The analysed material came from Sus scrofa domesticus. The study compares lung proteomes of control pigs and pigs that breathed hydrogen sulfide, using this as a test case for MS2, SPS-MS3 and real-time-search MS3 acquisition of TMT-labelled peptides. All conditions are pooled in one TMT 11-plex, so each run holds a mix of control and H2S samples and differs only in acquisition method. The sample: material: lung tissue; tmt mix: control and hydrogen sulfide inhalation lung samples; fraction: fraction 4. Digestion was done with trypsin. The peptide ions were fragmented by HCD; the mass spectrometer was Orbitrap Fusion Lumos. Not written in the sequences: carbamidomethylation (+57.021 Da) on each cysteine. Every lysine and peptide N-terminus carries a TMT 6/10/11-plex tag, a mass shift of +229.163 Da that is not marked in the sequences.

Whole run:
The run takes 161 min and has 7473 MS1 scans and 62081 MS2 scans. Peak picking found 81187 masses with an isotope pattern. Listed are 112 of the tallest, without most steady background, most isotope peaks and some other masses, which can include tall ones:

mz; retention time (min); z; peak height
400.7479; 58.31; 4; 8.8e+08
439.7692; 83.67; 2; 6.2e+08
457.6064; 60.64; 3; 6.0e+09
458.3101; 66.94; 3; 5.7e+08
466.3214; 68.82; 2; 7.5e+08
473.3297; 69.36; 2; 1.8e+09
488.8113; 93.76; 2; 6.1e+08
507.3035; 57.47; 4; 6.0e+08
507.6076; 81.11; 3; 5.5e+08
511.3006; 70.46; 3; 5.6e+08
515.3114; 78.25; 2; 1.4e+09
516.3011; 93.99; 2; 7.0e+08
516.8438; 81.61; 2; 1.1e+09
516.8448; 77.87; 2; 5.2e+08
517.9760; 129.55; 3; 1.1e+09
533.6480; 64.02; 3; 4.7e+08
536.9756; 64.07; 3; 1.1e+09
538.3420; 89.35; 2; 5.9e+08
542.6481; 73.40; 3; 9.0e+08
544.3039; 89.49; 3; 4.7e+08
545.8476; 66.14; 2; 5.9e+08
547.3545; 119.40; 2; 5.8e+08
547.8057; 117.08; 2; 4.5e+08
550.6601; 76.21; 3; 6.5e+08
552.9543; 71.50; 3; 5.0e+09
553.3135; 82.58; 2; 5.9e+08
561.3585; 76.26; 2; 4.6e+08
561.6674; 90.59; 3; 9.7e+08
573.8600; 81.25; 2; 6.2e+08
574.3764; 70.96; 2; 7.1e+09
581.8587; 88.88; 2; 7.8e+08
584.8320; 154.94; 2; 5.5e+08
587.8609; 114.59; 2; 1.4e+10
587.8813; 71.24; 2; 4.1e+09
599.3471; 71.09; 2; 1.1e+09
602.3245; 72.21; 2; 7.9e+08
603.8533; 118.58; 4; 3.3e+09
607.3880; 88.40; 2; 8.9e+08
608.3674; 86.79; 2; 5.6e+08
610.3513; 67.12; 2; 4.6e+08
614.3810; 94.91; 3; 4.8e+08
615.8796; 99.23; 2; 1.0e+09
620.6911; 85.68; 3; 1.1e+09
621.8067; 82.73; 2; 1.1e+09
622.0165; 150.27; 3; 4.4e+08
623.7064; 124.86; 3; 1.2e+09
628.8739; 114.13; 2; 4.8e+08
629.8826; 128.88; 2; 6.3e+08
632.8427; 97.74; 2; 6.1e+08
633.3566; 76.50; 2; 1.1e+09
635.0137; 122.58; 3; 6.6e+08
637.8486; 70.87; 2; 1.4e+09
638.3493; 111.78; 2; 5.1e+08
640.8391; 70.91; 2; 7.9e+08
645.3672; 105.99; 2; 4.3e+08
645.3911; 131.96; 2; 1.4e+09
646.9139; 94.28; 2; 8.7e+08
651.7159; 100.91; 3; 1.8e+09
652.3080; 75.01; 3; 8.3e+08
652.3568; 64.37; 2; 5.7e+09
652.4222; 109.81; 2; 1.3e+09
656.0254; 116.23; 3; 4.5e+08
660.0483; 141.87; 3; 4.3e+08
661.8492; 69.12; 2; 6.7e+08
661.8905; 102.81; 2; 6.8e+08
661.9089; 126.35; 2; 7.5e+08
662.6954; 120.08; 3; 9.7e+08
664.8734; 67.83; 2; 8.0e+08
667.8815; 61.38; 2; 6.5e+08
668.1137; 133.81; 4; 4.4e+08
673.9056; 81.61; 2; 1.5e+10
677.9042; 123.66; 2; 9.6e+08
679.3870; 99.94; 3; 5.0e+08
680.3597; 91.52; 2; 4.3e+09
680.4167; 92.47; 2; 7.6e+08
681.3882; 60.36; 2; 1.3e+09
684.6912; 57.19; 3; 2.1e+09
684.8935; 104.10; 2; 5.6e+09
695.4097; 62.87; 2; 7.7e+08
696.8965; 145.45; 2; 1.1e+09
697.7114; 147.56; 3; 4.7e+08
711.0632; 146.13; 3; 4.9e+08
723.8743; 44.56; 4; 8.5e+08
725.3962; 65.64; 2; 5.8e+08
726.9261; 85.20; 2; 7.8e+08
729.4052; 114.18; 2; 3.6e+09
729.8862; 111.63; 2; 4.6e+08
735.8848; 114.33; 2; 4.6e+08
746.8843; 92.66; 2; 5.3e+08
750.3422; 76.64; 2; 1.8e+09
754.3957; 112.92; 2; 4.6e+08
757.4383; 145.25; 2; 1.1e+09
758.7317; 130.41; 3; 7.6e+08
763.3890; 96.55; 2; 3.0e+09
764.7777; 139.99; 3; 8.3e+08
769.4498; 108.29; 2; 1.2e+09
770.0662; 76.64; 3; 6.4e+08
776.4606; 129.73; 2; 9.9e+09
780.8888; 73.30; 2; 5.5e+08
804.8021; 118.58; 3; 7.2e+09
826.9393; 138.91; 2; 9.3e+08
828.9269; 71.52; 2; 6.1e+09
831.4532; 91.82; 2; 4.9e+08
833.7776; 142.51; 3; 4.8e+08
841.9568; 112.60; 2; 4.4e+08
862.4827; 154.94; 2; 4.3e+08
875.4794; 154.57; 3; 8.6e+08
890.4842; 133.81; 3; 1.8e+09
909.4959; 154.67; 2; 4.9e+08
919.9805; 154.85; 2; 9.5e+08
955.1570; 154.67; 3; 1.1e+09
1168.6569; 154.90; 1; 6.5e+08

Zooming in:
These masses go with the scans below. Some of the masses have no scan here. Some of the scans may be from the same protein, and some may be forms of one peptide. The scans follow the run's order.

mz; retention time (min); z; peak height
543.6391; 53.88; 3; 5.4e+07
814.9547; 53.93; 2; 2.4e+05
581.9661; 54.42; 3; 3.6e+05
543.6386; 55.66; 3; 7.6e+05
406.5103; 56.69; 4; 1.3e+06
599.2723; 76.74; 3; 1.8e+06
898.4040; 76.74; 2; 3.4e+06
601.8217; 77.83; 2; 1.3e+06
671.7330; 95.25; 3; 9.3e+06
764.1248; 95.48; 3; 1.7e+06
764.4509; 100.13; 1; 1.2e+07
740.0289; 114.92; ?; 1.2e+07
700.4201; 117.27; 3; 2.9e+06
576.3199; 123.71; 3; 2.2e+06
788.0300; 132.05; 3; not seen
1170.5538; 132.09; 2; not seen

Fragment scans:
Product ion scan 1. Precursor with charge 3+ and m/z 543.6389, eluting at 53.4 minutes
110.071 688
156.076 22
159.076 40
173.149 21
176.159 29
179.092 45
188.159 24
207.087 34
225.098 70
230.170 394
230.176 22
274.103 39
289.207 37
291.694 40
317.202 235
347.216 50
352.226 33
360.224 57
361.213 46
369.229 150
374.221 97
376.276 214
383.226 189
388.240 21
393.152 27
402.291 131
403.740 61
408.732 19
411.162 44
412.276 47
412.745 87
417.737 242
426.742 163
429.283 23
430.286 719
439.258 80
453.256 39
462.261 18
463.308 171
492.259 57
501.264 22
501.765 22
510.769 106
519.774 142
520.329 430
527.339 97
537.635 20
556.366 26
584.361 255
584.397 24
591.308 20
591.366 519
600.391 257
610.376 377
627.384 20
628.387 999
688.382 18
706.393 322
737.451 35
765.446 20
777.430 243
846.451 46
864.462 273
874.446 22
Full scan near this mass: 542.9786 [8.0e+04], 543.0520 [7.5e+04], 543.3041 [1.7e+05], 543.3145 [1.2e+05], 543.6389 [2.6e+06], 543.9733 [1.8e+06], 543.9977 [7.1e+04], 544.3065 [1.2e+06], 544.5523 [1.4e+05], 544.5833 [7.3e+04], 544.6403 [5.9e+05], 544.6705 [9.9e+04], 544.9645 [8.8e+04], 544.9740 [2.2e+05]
Fragment matches: b4 (628.387); b2 (430.286); immonium H (110.071); y4 (591.366); y3 (520.329); intact tag (230.170); b4-H2O (610.376); y5 (706.393); y7 (864.462); a4 (600.391); y6 (777.430); b6-H2O²⁺ (417.737); b1 (317.202); y1 (376.276); b5²⁺ (383.226); y2 (463.308); b6²⁺ (426.742); b8²⁺ (519.774); a2 (402.291); b8-H2O²⁺ (510.769); b5-H2O²⁺ (374.221); b3 (527.339); int. HS (225.098); y8-H2O²⁺ (492.259); b2-H2O (412.276); y7-H2O (846.451); int. HSAD (411.162); int. SA (159.076); b7-H2O²⁺ (453.256); int. SAD (274.103); a1 (289.207); a5 (737.451); int. HS-H2O (207.087); y8²⁺ M+1 (501.765); y8²⁺ (501.264); precursor-H2O³⁺ (537.635); b5 (765.446); y10-H2O²⁺ (591.308); b7²⁺ (462.261); y5-H2O (688.382)
Best candidate: SLPTHSADAGSK (firm, 99%)

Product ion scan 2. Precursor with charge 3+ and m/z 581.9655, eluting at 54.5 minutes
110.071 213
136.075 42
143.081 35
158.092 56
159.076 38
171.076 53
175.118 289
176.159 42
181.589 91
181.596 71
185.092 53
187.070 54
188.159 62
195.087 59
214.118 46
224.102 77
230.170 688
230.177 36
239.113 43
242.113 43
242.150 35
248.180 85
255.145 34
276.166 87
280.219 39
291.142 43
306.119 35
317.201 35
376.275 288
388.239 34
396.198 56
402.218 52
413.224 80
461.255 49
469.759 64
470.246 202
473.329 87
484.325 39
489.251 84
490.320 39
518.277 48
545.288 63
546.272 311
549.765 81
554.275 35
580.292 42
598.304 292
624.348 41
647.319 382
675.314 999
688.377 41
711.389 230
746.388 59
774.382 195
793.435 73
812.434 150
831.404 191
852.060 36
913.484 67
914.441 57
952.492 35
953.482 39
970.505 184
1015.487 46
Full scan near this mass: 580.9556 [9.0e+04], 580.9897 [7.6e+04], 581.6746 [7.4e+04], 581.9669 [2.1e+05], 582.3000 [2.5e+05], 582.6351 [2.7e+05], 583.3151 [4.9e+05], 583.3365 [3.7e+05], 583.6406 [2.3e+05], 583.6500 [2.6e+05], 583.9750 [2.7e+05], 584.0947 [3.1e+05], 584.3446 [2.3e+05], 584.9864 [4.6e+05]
Fragment matches: b5 (675.314); intact tag (230.170); a5 (647.319); b4 (546.272); y5 (598.304); y1 (175.118); y6 (711.389); immonium H (110.071); y4 (470.246); b6 (774.382); b7 (831.404); y9 (970.505); y7 (812.434); y2 (276.166); b3 (489.251); y3 (413.224); y8 (913.484); a6 (746.388); int. GH (195.087); b8-H2O (914.441); y3-NH3 (396.198); y1-NH3 (158.092); int. GE (187.070); b2 (402.218); a3 (461.255); a4 (518.277); b9-H2O (1015.487); y5-NH3²⁺ (291.142); int. HT (239.113); y5-H2O (580.292); y9-NH3 (953.482); int. GT (159.076); int. LQ (242.150); y9-H2O (952.492); a1 (317.201)
Best candidate: DGSGEVGTTLQGHTR (firm, 99%)

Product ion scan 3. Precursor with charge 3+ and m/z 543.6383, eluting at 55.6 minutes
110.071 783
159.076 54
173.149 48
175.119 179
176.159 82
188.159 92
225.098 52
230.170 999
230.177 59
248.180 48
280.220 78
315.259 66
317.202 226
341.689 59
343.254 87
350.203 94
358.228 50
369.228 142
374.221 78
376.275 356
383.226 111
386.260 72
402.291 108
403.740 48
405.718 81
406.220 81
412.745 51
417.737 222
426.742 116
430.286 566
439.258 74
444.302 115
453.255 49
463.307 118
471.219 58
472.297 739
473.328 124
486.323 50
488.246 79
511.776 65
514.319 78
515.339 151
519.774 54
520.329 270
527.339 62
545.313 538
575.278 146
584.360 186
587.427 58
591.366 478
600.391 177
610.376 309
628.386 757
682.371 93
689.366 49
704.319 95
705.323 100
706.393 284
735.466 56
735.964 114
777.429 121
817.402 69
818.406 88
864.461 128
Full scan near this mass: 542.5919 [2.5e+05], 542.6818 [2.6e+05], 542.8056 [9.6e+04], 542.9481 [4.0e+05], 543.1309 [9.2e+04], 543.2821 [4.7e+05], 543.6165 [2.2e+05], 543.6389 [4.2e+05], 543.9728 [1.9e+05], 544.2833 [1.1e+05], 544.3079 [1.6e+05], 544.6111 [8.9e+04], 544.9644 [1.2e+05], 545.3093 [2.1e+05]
The same precursor as scan 1, but 2 min later. The peaks in common include scan 1's b8²⁺, y1, y2, y3, y4, y5, y6 and y7.
Fragment matches: intact tag (230.170); immonium H (110.071); b4 (628.386); b2 (430.286); y4 (591.366); y1 (376.275); b4-H2O (610.376); y5 (706.393); y3 (520.329); b1 (317.202); b6-H2O²⁺ (417.737); a4 (600.391); y7 (864.461); y6 (777.429); y2 (463.307); b6²⁺ (426.742); b5²⁺ (383.226); a2 (402.291); b5-H2O²⁺ (374.221); b3 (527.339); int. SA (159.076); b8²⁺ (519.774); int. HS (225.098); y5-NH3 (689.366); b7-H2O²⁺ (453.255)
Best candidate: SLPTHSADAGSK (firm, 99%)

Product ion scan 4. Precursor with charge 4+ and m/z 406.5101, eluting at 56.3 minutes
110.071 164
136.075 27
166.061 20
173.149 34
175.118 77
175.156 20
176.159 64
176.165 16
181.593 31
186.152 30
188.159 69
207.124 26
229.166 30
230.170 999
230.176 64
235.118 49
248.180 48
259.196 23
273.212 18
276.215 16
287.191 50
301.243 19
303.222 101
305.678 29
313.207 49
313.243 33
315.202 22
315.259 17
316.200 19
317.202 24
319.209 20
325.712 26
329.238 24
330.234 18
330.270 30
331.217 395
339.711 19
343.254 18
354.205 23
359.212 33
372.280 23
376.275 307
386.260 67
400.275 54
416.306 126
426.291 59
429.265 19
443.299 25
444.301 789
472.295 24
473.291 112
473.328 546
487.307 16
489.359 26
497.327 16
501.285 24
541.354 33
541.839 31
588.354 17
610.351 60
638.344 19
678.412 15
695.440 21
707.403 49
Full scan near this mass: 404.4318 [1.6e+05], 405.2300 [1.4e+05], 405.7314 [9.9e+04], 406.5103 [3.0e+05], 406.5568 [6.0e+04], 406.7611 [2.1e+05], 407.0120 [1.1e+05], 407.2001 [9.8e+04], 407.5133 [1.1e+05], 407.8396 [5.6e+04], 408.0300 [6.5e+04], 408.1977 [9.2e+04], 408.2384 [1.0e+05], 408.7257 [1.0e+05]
Fragment matches: intact tag (230.170); b2 (444.301); y2 (473.328); b1 (331.217); y1 (376.275); immonium H (110.071); a2 (416.306); int. KD (473.291); a1 (303.222); int. HKD (610.351); b2-H2O (426.291); int. PH (235.118); int. PHKD (707.403); b3 (541.354); y5²⁺ (541.839); int. PH-CO (207.124); b4²⁺ (339.711); y3 (588.354); b4 (678.412)
Best candidate: TLPHKDPK (firm, 99%)

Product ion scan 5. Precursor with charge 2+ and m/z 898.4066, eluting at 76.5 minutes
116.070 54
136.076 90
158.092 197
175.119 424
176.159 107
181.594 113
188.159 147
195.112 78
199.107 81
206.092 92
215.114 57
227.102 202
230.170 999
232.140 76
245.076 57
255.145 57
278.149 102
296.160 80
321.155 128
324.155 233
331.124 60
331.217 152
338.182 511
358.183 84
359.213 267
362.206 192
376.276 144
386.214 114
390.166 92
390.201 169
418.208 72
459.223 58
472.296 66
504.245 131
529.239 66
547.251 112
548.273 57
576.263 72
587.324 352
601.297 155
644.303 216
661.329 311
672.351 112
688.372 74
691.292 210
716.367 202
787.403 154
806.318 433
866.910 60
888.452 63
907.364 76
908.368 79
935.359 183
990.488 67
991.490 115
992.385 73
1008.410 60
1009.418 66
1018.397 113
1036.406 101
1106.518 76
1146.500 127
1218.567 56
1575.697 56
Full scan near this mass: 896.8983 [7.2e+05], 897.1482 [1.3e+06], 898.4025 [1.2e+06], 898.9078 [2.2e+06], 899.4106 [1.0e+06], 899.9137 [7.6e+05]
Fragment matches: intact tag (230.170); y2 (338.182); b5 (806.318); y1 (175.119); y5 (661.329); int. PPE (324.155); y5-NH3 (644.303); b4 (691.292); y1-NH3 (158.092); a1 (362.206); b6 (935.359); b1 (390.201); y2-NH3 (321.155); b7-H2O (1018.397); y4-NH3 (547.251); b7 (1036.406); int. PEY (390.166); immonium Y (136.076); a6 M+1 (908.368); a6 (907.364); b3 (576.263); y8 (990.488); a7 M+1 (1009.418); a7 (1008.410); a3 (548.273)
Best candidate: CGEDDETVPPEYR (firm, 99%)

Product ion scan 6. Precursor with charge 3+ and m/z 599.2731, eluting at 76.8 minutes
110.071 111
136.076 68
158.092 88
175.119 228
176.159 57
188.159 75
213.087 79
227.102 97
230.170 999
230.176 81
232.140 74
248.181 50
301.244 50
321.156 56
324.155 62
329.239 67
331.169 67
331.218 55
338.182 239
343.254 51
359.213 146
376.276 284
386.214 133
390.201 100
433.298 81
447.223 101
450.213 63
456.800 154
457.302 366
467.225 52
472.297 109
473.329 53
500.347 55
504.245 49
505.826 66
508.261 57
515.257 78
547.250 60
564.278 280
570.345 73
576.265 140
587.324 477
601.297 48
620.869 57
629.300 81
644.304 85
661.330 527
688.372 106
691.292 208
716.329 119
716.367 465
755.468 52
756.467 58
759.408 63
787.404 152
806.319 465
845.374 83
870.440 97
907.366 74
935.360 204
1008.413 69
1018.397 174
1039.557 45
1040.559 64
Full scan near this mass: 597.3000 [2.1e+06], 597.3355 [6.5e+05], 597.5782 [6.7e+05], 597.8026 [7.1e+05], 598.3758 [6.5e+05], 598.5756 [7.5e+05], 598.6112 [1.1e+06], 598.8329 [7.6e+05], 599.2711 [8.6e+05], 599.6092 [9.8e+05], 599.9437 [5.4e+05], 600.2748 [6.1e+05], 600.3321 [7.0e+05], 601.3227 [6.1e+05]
Same neutral mass as scan 5, at another charge and at about the same time. Recurring here: scan 5's b1, b3, b4, b5, b6, y1, y2 and y5.
Fragment matches: intact tag (230.170); y5 (661.330); b5 (806.319); y4 (564.278); y2 (338.182); y1 (175.119); b4 (691.292); b6 (935.360); b7-H2O (1018.397); b3 (576.265); b2 (447.223); b1 (390.201); y1-NH3 (158.092); y5-NH3 (644.304); a6 (907.366); immonium Y (136.076); y5²⁺ (331.169); int. PPE (324.155); y4-NH3 (547.250); y2-NH3 (321.156); y3 (467.225)
Best candidate: CGEDDETVPPEYR (firm, 99%)
Likely co-fragmented peptide: ELDEATESNEAM(ox)GR (3+), giving y2 (232.140); y4 (450.213); b2 (472.297); b3 (587.324); b4 (716.367); b5 (787.404)

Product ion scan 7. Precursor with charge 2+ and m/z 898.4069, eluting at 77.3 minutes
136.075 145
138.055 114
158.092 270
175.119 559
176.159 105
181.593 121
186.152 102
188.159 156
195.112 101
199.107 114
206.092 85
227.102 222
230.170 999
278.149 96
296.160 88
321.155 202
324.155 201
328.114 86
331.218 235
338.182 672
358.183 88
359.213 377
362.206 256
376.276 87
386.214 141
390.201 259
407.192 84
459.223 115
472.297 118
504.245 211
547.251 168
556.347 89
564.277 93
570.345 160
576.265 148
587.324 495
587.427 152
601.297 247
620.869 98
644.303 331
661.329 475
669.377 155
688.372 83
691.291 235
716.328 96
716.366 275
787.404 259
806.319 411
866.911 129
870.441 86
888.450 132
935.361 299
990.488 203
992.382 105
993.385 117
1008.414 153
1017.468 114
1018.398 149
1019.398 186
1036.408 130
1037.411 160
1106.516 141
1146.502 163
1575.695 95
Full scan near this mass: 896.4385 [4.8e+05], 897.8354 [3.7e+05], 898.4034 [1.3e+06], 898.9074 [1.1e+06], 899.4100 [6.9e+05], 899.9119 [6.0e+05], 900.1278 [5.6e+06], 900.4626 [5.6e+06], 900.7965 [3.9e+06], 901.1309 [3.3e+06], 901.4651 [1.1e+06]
The same precursor as scan 5. The peaks in common include scan 5's b4, b5, b6, b7, y1, y2, y5 and y8.
Fragment matches: intact tag (230.170); y2 (338.182); y1 (175.119); y5 (661.329); b5 (806.319); y5-NH3 (644.303); b6 (935.361); y1-NH3 (158.092); b1 (390.201); a1 (362.206); b4 (691.291); y8 (990.488); y2-NH3 (321.155); int. PPE (324.155); b7-H2O M+1 (1019.398); y4-NH3 (547.251); b7 M+1 (1037.411); a7 (1008.414); b7-H2O (1018.398); b3 (576.265); immonium Y (136.075); b7 (1036.408); y4 (564.277)
Best candidate: CGEDDETVPPEYR (firm, 99%)

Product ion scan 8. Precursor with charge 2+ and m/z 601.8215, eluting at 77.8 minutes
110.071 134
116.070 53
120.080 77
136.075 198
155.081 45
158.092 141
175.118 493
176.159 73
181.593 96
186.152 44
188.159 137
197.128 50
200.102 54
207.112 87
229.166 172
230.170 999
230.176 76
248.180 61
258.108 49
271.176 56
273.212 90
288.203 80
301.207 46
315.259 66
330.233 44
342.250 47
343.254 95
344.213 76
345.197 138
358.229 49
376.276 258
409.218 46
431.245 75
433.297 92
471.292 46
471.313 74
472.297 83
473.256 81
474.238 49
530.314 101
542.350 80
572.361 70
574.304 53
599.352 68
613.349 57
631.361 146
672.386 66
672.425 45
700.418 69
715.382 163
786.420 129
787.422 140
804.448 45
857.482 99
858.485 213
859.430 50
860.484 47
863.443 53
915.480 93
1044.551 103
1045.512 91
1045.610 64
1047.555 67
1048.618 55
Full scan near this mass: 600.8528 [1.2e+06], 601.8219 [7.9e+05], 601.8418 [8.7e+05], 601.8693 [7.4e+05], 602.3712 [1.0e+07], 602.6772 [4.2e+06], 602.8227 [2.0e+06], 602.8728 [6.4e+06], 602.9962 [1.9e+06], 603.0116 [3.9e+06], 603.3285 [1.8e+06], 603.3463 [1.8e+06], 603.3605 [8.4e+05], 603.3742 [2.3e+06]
Fragment matches: intact tag (230.170); y1 (175.118); immonium Y (136.075); b4 (631.361); y1-NH3 (158.092); b3 (530.314); immonium F (120.080); b1 (344.213); b2 (431.245); b4-H2O (613.349); b6-H2O (863.443); y7 (859.430); y3 (409.218)
Best candidate: NSVTYSFR (firm, 99%)

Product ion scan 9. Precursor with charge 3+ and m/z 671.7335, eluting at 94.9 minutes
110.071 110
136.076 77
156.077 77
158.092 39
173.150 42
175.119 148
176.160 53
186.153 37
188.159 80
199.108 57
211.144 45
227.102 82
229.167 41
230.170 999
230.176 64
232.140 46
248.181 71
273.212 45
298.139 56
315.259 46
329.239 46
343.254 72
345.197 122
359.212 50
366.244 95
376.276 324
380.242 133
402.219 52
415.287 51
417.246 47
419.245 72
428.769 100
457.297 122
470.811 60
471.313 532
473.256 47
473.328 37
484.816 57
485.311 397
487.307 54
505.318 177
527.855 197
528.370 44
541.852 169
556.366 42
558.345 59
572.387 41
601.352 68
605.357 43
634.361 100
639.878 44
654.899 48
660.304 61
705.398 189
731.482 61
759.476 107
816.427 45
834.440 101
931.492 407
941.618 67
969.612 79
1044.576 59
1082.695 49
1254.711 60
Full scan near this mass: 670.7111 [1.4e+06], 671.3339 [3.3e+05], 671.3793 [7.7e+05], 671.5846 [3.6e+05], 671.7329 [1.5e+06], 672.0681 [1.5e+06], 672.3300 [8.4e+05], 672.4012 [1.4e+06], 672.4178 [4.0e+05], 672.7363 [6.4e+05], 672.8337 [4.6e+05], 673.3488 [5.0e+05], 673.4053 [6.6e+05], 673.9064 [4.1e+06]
Fragment matches: intact tag (230.170); y6 (931.492); b5²⁺ (485.311); y1 (376.276); y4 (705.398); y2 (505.318); b6²⁺ (541.852); b3²⁺ (380.242); b1 (345.197); b3 (759.476); y5 (834.440); y3 (634.361); b4²⁺ (428.769); int. PE (227.102); b5 (969.612); a5 (941.618); a3 (731.482); y9 (1254.711); y7 (1044.576); int. PE-CO (199.108); int. PEA (298.139); y2-H2O (487.307); b2 (402.219); int. GK (415.287); b6 (1082.695); b8²⁺ (654.899); y5-H2O (816.427); int. PL (211.144)
Best candidate: DGKPLLPEAEEK (firm, 99%)

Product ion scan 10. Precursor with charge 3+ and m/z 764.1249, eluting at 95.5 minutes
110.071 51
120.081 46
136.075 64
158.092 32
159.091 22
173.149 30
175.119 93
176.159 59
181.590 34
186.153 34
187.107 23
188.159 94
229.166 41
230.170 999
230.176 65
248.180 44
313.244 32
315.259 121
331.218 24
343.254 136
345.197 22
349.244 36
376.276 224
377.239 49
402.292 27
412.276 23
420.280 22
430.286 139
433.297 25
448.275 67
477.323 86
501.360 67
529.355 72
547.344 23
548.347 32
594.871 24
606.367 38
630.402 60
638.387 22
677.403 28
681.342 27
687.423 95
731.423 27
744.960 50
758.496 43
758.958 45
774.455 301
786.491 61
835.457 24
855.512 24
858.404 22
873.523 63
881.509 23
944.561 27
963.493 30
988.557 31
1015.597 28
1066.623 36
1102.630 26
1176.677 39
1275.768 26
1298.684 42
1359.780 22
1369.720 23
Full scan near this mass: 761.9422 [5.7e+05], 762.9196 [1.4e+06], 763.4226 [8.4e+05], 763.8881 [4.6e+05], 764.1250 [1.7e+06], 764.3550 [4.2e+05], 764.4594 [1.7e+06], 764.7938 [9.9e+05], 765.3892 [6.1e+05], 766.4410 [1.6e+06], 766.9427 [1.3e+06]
Fragment matches: intact tag (230.170); y5 (774.455); y1 (376.276); b2 (430.286); b1 (343.254); a1 (315.259); b5 (687.423); y2 (477.323); b3 (529.355); a3 (501.360); b7 (873.523); b6 (786.491); b4 (630.402); b12²⁺ (758.958); a6 (758.496); y3 (606.367); y4 (677.403); b9 (1015.597); a2 (402.292); b8 (944.561); y8 (1275.768); b10 (1102.630); y7²⁺ (594.871); b7-H2O (855.512); int. SV (187.107); b2-H2O (412.276); y14²⁺ (881.509); y8²⁺ (638.387)
Best candidate: LSVTGVSAASGKPAETK (firm, 99%)

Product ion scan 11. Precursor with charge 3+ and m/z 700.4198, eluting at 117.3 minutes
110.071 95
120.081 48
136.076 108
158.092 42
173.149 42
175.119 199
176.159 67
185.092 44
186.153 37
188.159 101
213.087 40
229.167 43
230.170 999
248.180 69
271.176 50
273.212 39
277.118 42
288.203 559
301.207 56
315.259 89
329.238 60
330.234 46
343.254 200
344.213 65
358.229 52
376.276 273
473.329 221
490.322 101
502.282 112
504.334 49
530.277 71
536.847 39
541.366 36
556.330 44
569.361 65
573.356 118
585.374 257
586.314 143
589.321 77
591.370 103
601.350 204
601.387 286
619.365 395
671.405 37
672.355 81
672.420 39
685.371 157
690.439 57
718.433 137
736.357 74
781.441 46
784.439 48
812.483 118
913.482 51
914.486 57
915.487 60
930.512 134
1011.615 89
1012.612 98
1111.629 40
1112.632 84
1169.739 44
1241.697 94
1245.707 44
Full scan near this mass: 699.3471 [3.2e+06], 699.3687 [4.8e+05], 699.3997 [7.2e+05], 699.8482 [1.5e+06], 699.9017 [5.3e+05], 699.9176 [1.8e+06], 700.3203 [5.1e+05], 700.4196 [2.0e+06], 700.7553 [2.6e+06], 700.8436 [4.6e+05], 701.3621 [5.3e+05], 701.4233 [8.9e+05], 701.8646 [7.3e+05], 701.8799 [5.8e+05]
Fragment matches: intact tag (230.170); b3 (619.365); y3 (601.387); y1 (376.276); y6²⁺ (585.374); b3-H2O (601.350); b1 (343.254); b4 (718.433); b6 (930.512); a3 (591.370); b2 (490.322); a1 (315.259); int. PNK (569.361); a4 (690.439); y2 (504.334); immonium F (120.081); int. PDPNK (781.441); y6 (1169.739); y5²⁺ (536.847)
Best candidate: LFEVPDPNKPQK (firm, 99%)

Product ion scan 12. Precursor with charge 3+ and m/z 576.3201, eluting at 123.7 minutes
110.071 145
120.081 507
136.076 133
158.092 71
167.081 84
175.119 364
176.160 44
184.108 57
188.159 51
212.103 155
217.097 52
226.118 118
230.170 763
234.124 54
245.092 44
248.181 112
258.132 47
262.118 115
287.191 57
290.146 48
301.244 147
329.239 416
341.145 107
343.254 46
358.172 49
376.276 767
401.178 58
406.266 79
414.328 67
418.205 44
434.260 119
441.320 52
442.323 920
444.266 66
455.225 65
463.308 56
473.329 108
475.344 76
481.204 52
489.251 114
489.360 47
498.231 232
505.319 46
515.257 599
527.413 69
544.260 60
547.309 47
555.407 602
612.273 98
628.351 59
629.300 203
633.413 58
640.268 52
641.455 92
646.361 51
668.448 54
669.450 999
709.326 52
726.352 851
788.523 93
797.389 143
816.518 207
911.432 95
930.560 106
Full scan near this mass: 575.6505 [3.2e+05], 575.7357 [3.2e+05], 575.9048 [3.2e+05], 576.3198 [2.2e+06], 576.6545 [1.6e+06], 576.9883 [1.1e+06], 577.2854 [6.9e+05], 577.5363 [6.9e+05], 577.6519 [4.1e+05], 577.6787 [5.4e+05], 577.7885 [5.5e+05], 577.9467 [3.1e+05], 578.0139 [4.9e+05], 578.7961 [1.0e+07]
Fragment matches: b4 (669.450); b2 (442.323); y6 (726.352); intact tag (230.170); b3 (555.407); y4 (515.257); immonium F (120.081); b1 (329.239); y1 (175.119); y4-NH3 (498.231); b5 (816.518); y5 (629.300); int. PN (212.103); a1 (301.244); y7 (797.389); int. PQ (226.118); int. NF (262.118); int. PQD (341.145); b6 (930.560); y5-NH3 (612.273); y8 (911.432); a5 (788.523); a4 (641.455); y1-NH3 (158.092); a3 (527.413); a2 (414.328); y3-NH3 (401.178); int. PN-CO (184.108); int. NF-CO (234.124); y6-NH3 (709.326); y2 (290.146); y4²⁺ (258.132); y3 (418.205)
Best candidate: VLINFNAPNPQDR (firm, 99%)

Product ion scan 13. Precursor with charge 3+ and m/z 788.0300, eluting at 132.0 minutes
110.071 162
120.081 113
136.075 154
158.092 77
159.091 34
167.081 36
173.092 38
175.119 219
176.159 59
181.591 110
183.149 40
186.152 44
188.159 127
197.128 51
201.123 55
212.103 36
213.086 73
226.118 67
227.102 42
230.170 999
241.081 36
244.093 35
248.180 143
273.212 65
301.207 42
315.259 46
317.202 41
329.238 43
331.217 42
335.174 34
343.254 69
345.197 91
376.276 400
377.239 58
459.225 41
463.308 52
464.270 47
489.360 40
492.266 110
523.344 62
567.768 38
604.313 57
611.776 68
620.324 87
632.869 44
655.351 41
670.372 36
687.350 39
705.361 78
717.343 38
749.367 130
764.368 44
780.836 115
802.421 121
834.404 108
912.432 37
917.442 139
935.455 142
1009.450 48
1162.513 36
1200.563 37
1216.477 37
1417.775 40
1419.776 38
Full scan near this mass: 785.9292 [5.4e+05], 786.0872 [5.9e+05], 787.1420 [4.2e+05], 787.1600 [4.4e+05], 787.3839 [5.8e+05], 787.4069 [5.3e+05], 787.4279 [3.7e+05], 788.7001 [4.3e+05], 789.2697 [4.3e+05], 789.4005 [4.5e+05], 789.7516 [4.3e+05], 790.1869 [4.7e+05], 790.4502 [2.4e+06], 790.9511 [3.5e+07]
Fragment matches: intact tag (230.170); y1 (175.119); immonium Y (136.075); y8 (917.442); b4 (749.367); y7 (802.421); immonium F (120.081); b2 (492.266); b1 (345.197); b3 (620.324); y1-NH3 (158.092); y17²⁺ (1009.450); a2 (464.270); a1 (317.202); y8²⁺ (459.225); y6 (655.351); b5 (912.432); y11 (1200.563); b7 (1162.513)
Best candidate: DFQEYVEPGEDFPASPQR plus a sodium ion in place of a proton (+21.982 Da), site not determined (good, 90%)

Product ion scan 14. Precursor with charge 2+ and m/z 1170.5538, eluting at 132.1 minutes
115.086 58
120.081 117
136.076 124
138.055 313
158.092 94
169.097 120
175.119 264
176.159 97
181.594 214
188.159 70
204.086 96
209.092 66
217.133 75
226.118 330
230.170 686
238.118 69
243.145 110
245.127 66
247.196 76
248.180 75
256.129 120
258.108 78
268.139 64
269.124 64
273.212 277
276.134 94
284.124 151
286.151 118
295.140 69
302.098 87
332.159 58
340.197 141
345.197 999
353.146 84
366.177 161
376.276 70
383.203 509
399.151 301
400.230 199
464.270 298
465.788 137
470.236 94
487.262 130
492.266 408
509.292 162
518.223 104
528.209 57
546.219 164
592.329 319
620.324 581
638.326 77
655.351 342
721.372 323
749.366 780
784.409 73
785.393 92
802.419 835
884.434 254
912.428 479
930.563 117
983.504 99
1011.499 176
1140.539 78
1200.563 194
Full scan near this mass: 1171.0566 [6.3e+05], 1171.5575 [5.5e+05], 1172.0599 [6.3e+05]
Against scan 13, the neutral mass is about 21.98 Da lighter. The peaks in common include that scan's b2, b3, b4, b5, y1, y6, y7 and y11. Moved by the same mass: scan 13's b7 to 1140.539.
Fragment matches: b1 (345.197); y7 (802.419); b4 (749.366); intact tag (230.170); b3 (620.324); y3-NH3 (383.203); b5 (912.428); b2 (492.266); y6 (655.351); int. PQ (226.118); a4 (721.372); a3 (592.329); int. PGED (399.151); a2 (464.270); y1 (175.119); a5 (884.434); y3 (400.230); y11 (1200.563); b6 (1011.499); int. PGEDF (546.219); int. EPG (284.124); y4 (487.262); immonium Y (136.076); int. PA (169.097); int. PAS (256.129); y2-NH3 (286.151); immonium F (120.081); a6 (983.504); y1-NH3 (158.092); int. FQ (276.134); y4-NH3 (470.236); y7-NH3 (785.393); int. GED (302.098); int. QE (258.108); b7 (1140.539); y6-NH3 (638.326); int. FP-CO (217.133); y7-H2O (784.409); int. PAS-H2O (238.118); int. FP (245.127)
Best candidate: DFQEYVEPGEDFPASPQR (firm, 99%)

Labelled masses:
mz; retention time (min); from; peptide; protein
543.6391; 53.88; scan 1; SLPTHSADAGSK; CAST
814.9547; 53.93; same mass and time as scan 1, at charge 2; SLPTHSADAGSK; CAST
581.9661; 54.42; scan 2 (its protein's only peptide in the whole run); DGSGEVGTTLQGHTR; WD repeat domain 59 (A0A4X1STQ0) (rests on one peptide)
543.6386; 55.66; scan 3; SLPTHSADAGSK; CAST
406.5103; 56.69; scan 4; TLPHKDPK; CAST
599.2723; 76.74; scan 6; CGEDDETVPPEYR; CAST
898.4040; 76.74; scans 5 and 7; CGEDDETVPPEYR; CAST
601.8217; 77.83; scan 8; NSVTYSFR; IQSEC1
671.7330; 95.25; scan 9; DGKPLLPEAEEK; CAST
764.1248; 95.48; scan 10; LSVTGVSAASGKPAETK; CAST
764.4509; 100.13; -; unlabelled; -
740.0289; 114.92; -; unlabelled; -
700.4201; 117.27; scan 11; LFEVPDPNKPQK; IQSEC1
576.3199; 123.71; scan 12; VLINFNAPNPQDR; IQSEC1
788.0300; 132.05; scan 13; DFQEYVEPGEDFPASPQR with a sodium ion in place of a proton (+21.982 Da); the site is not settled; Dynein light intermediate chain (A0A4X1UF19)
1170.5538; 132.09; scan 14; DFQEYVEPGEDFPASPQR; Dynein light intermediate chain (A0A4X1UF19)

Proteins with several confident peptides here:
- Scans 1, 3, 4, 5, 6, 7, 9 and 10: 5 peptides of Calpastatin (CAST, P12675). These scans cover residues 65-76, 113-129, 331-343, 351-362 and 494-501 of its 713 residues.
- Scans 8, 11 and 12: 3 peptides of IQ motif and Sec7 domain ArfGEF 1 (IQSEC1, A0A4X1U1Q3). These scans cover residues 788-799, 825-832 and 867-879 of its 1242 residues.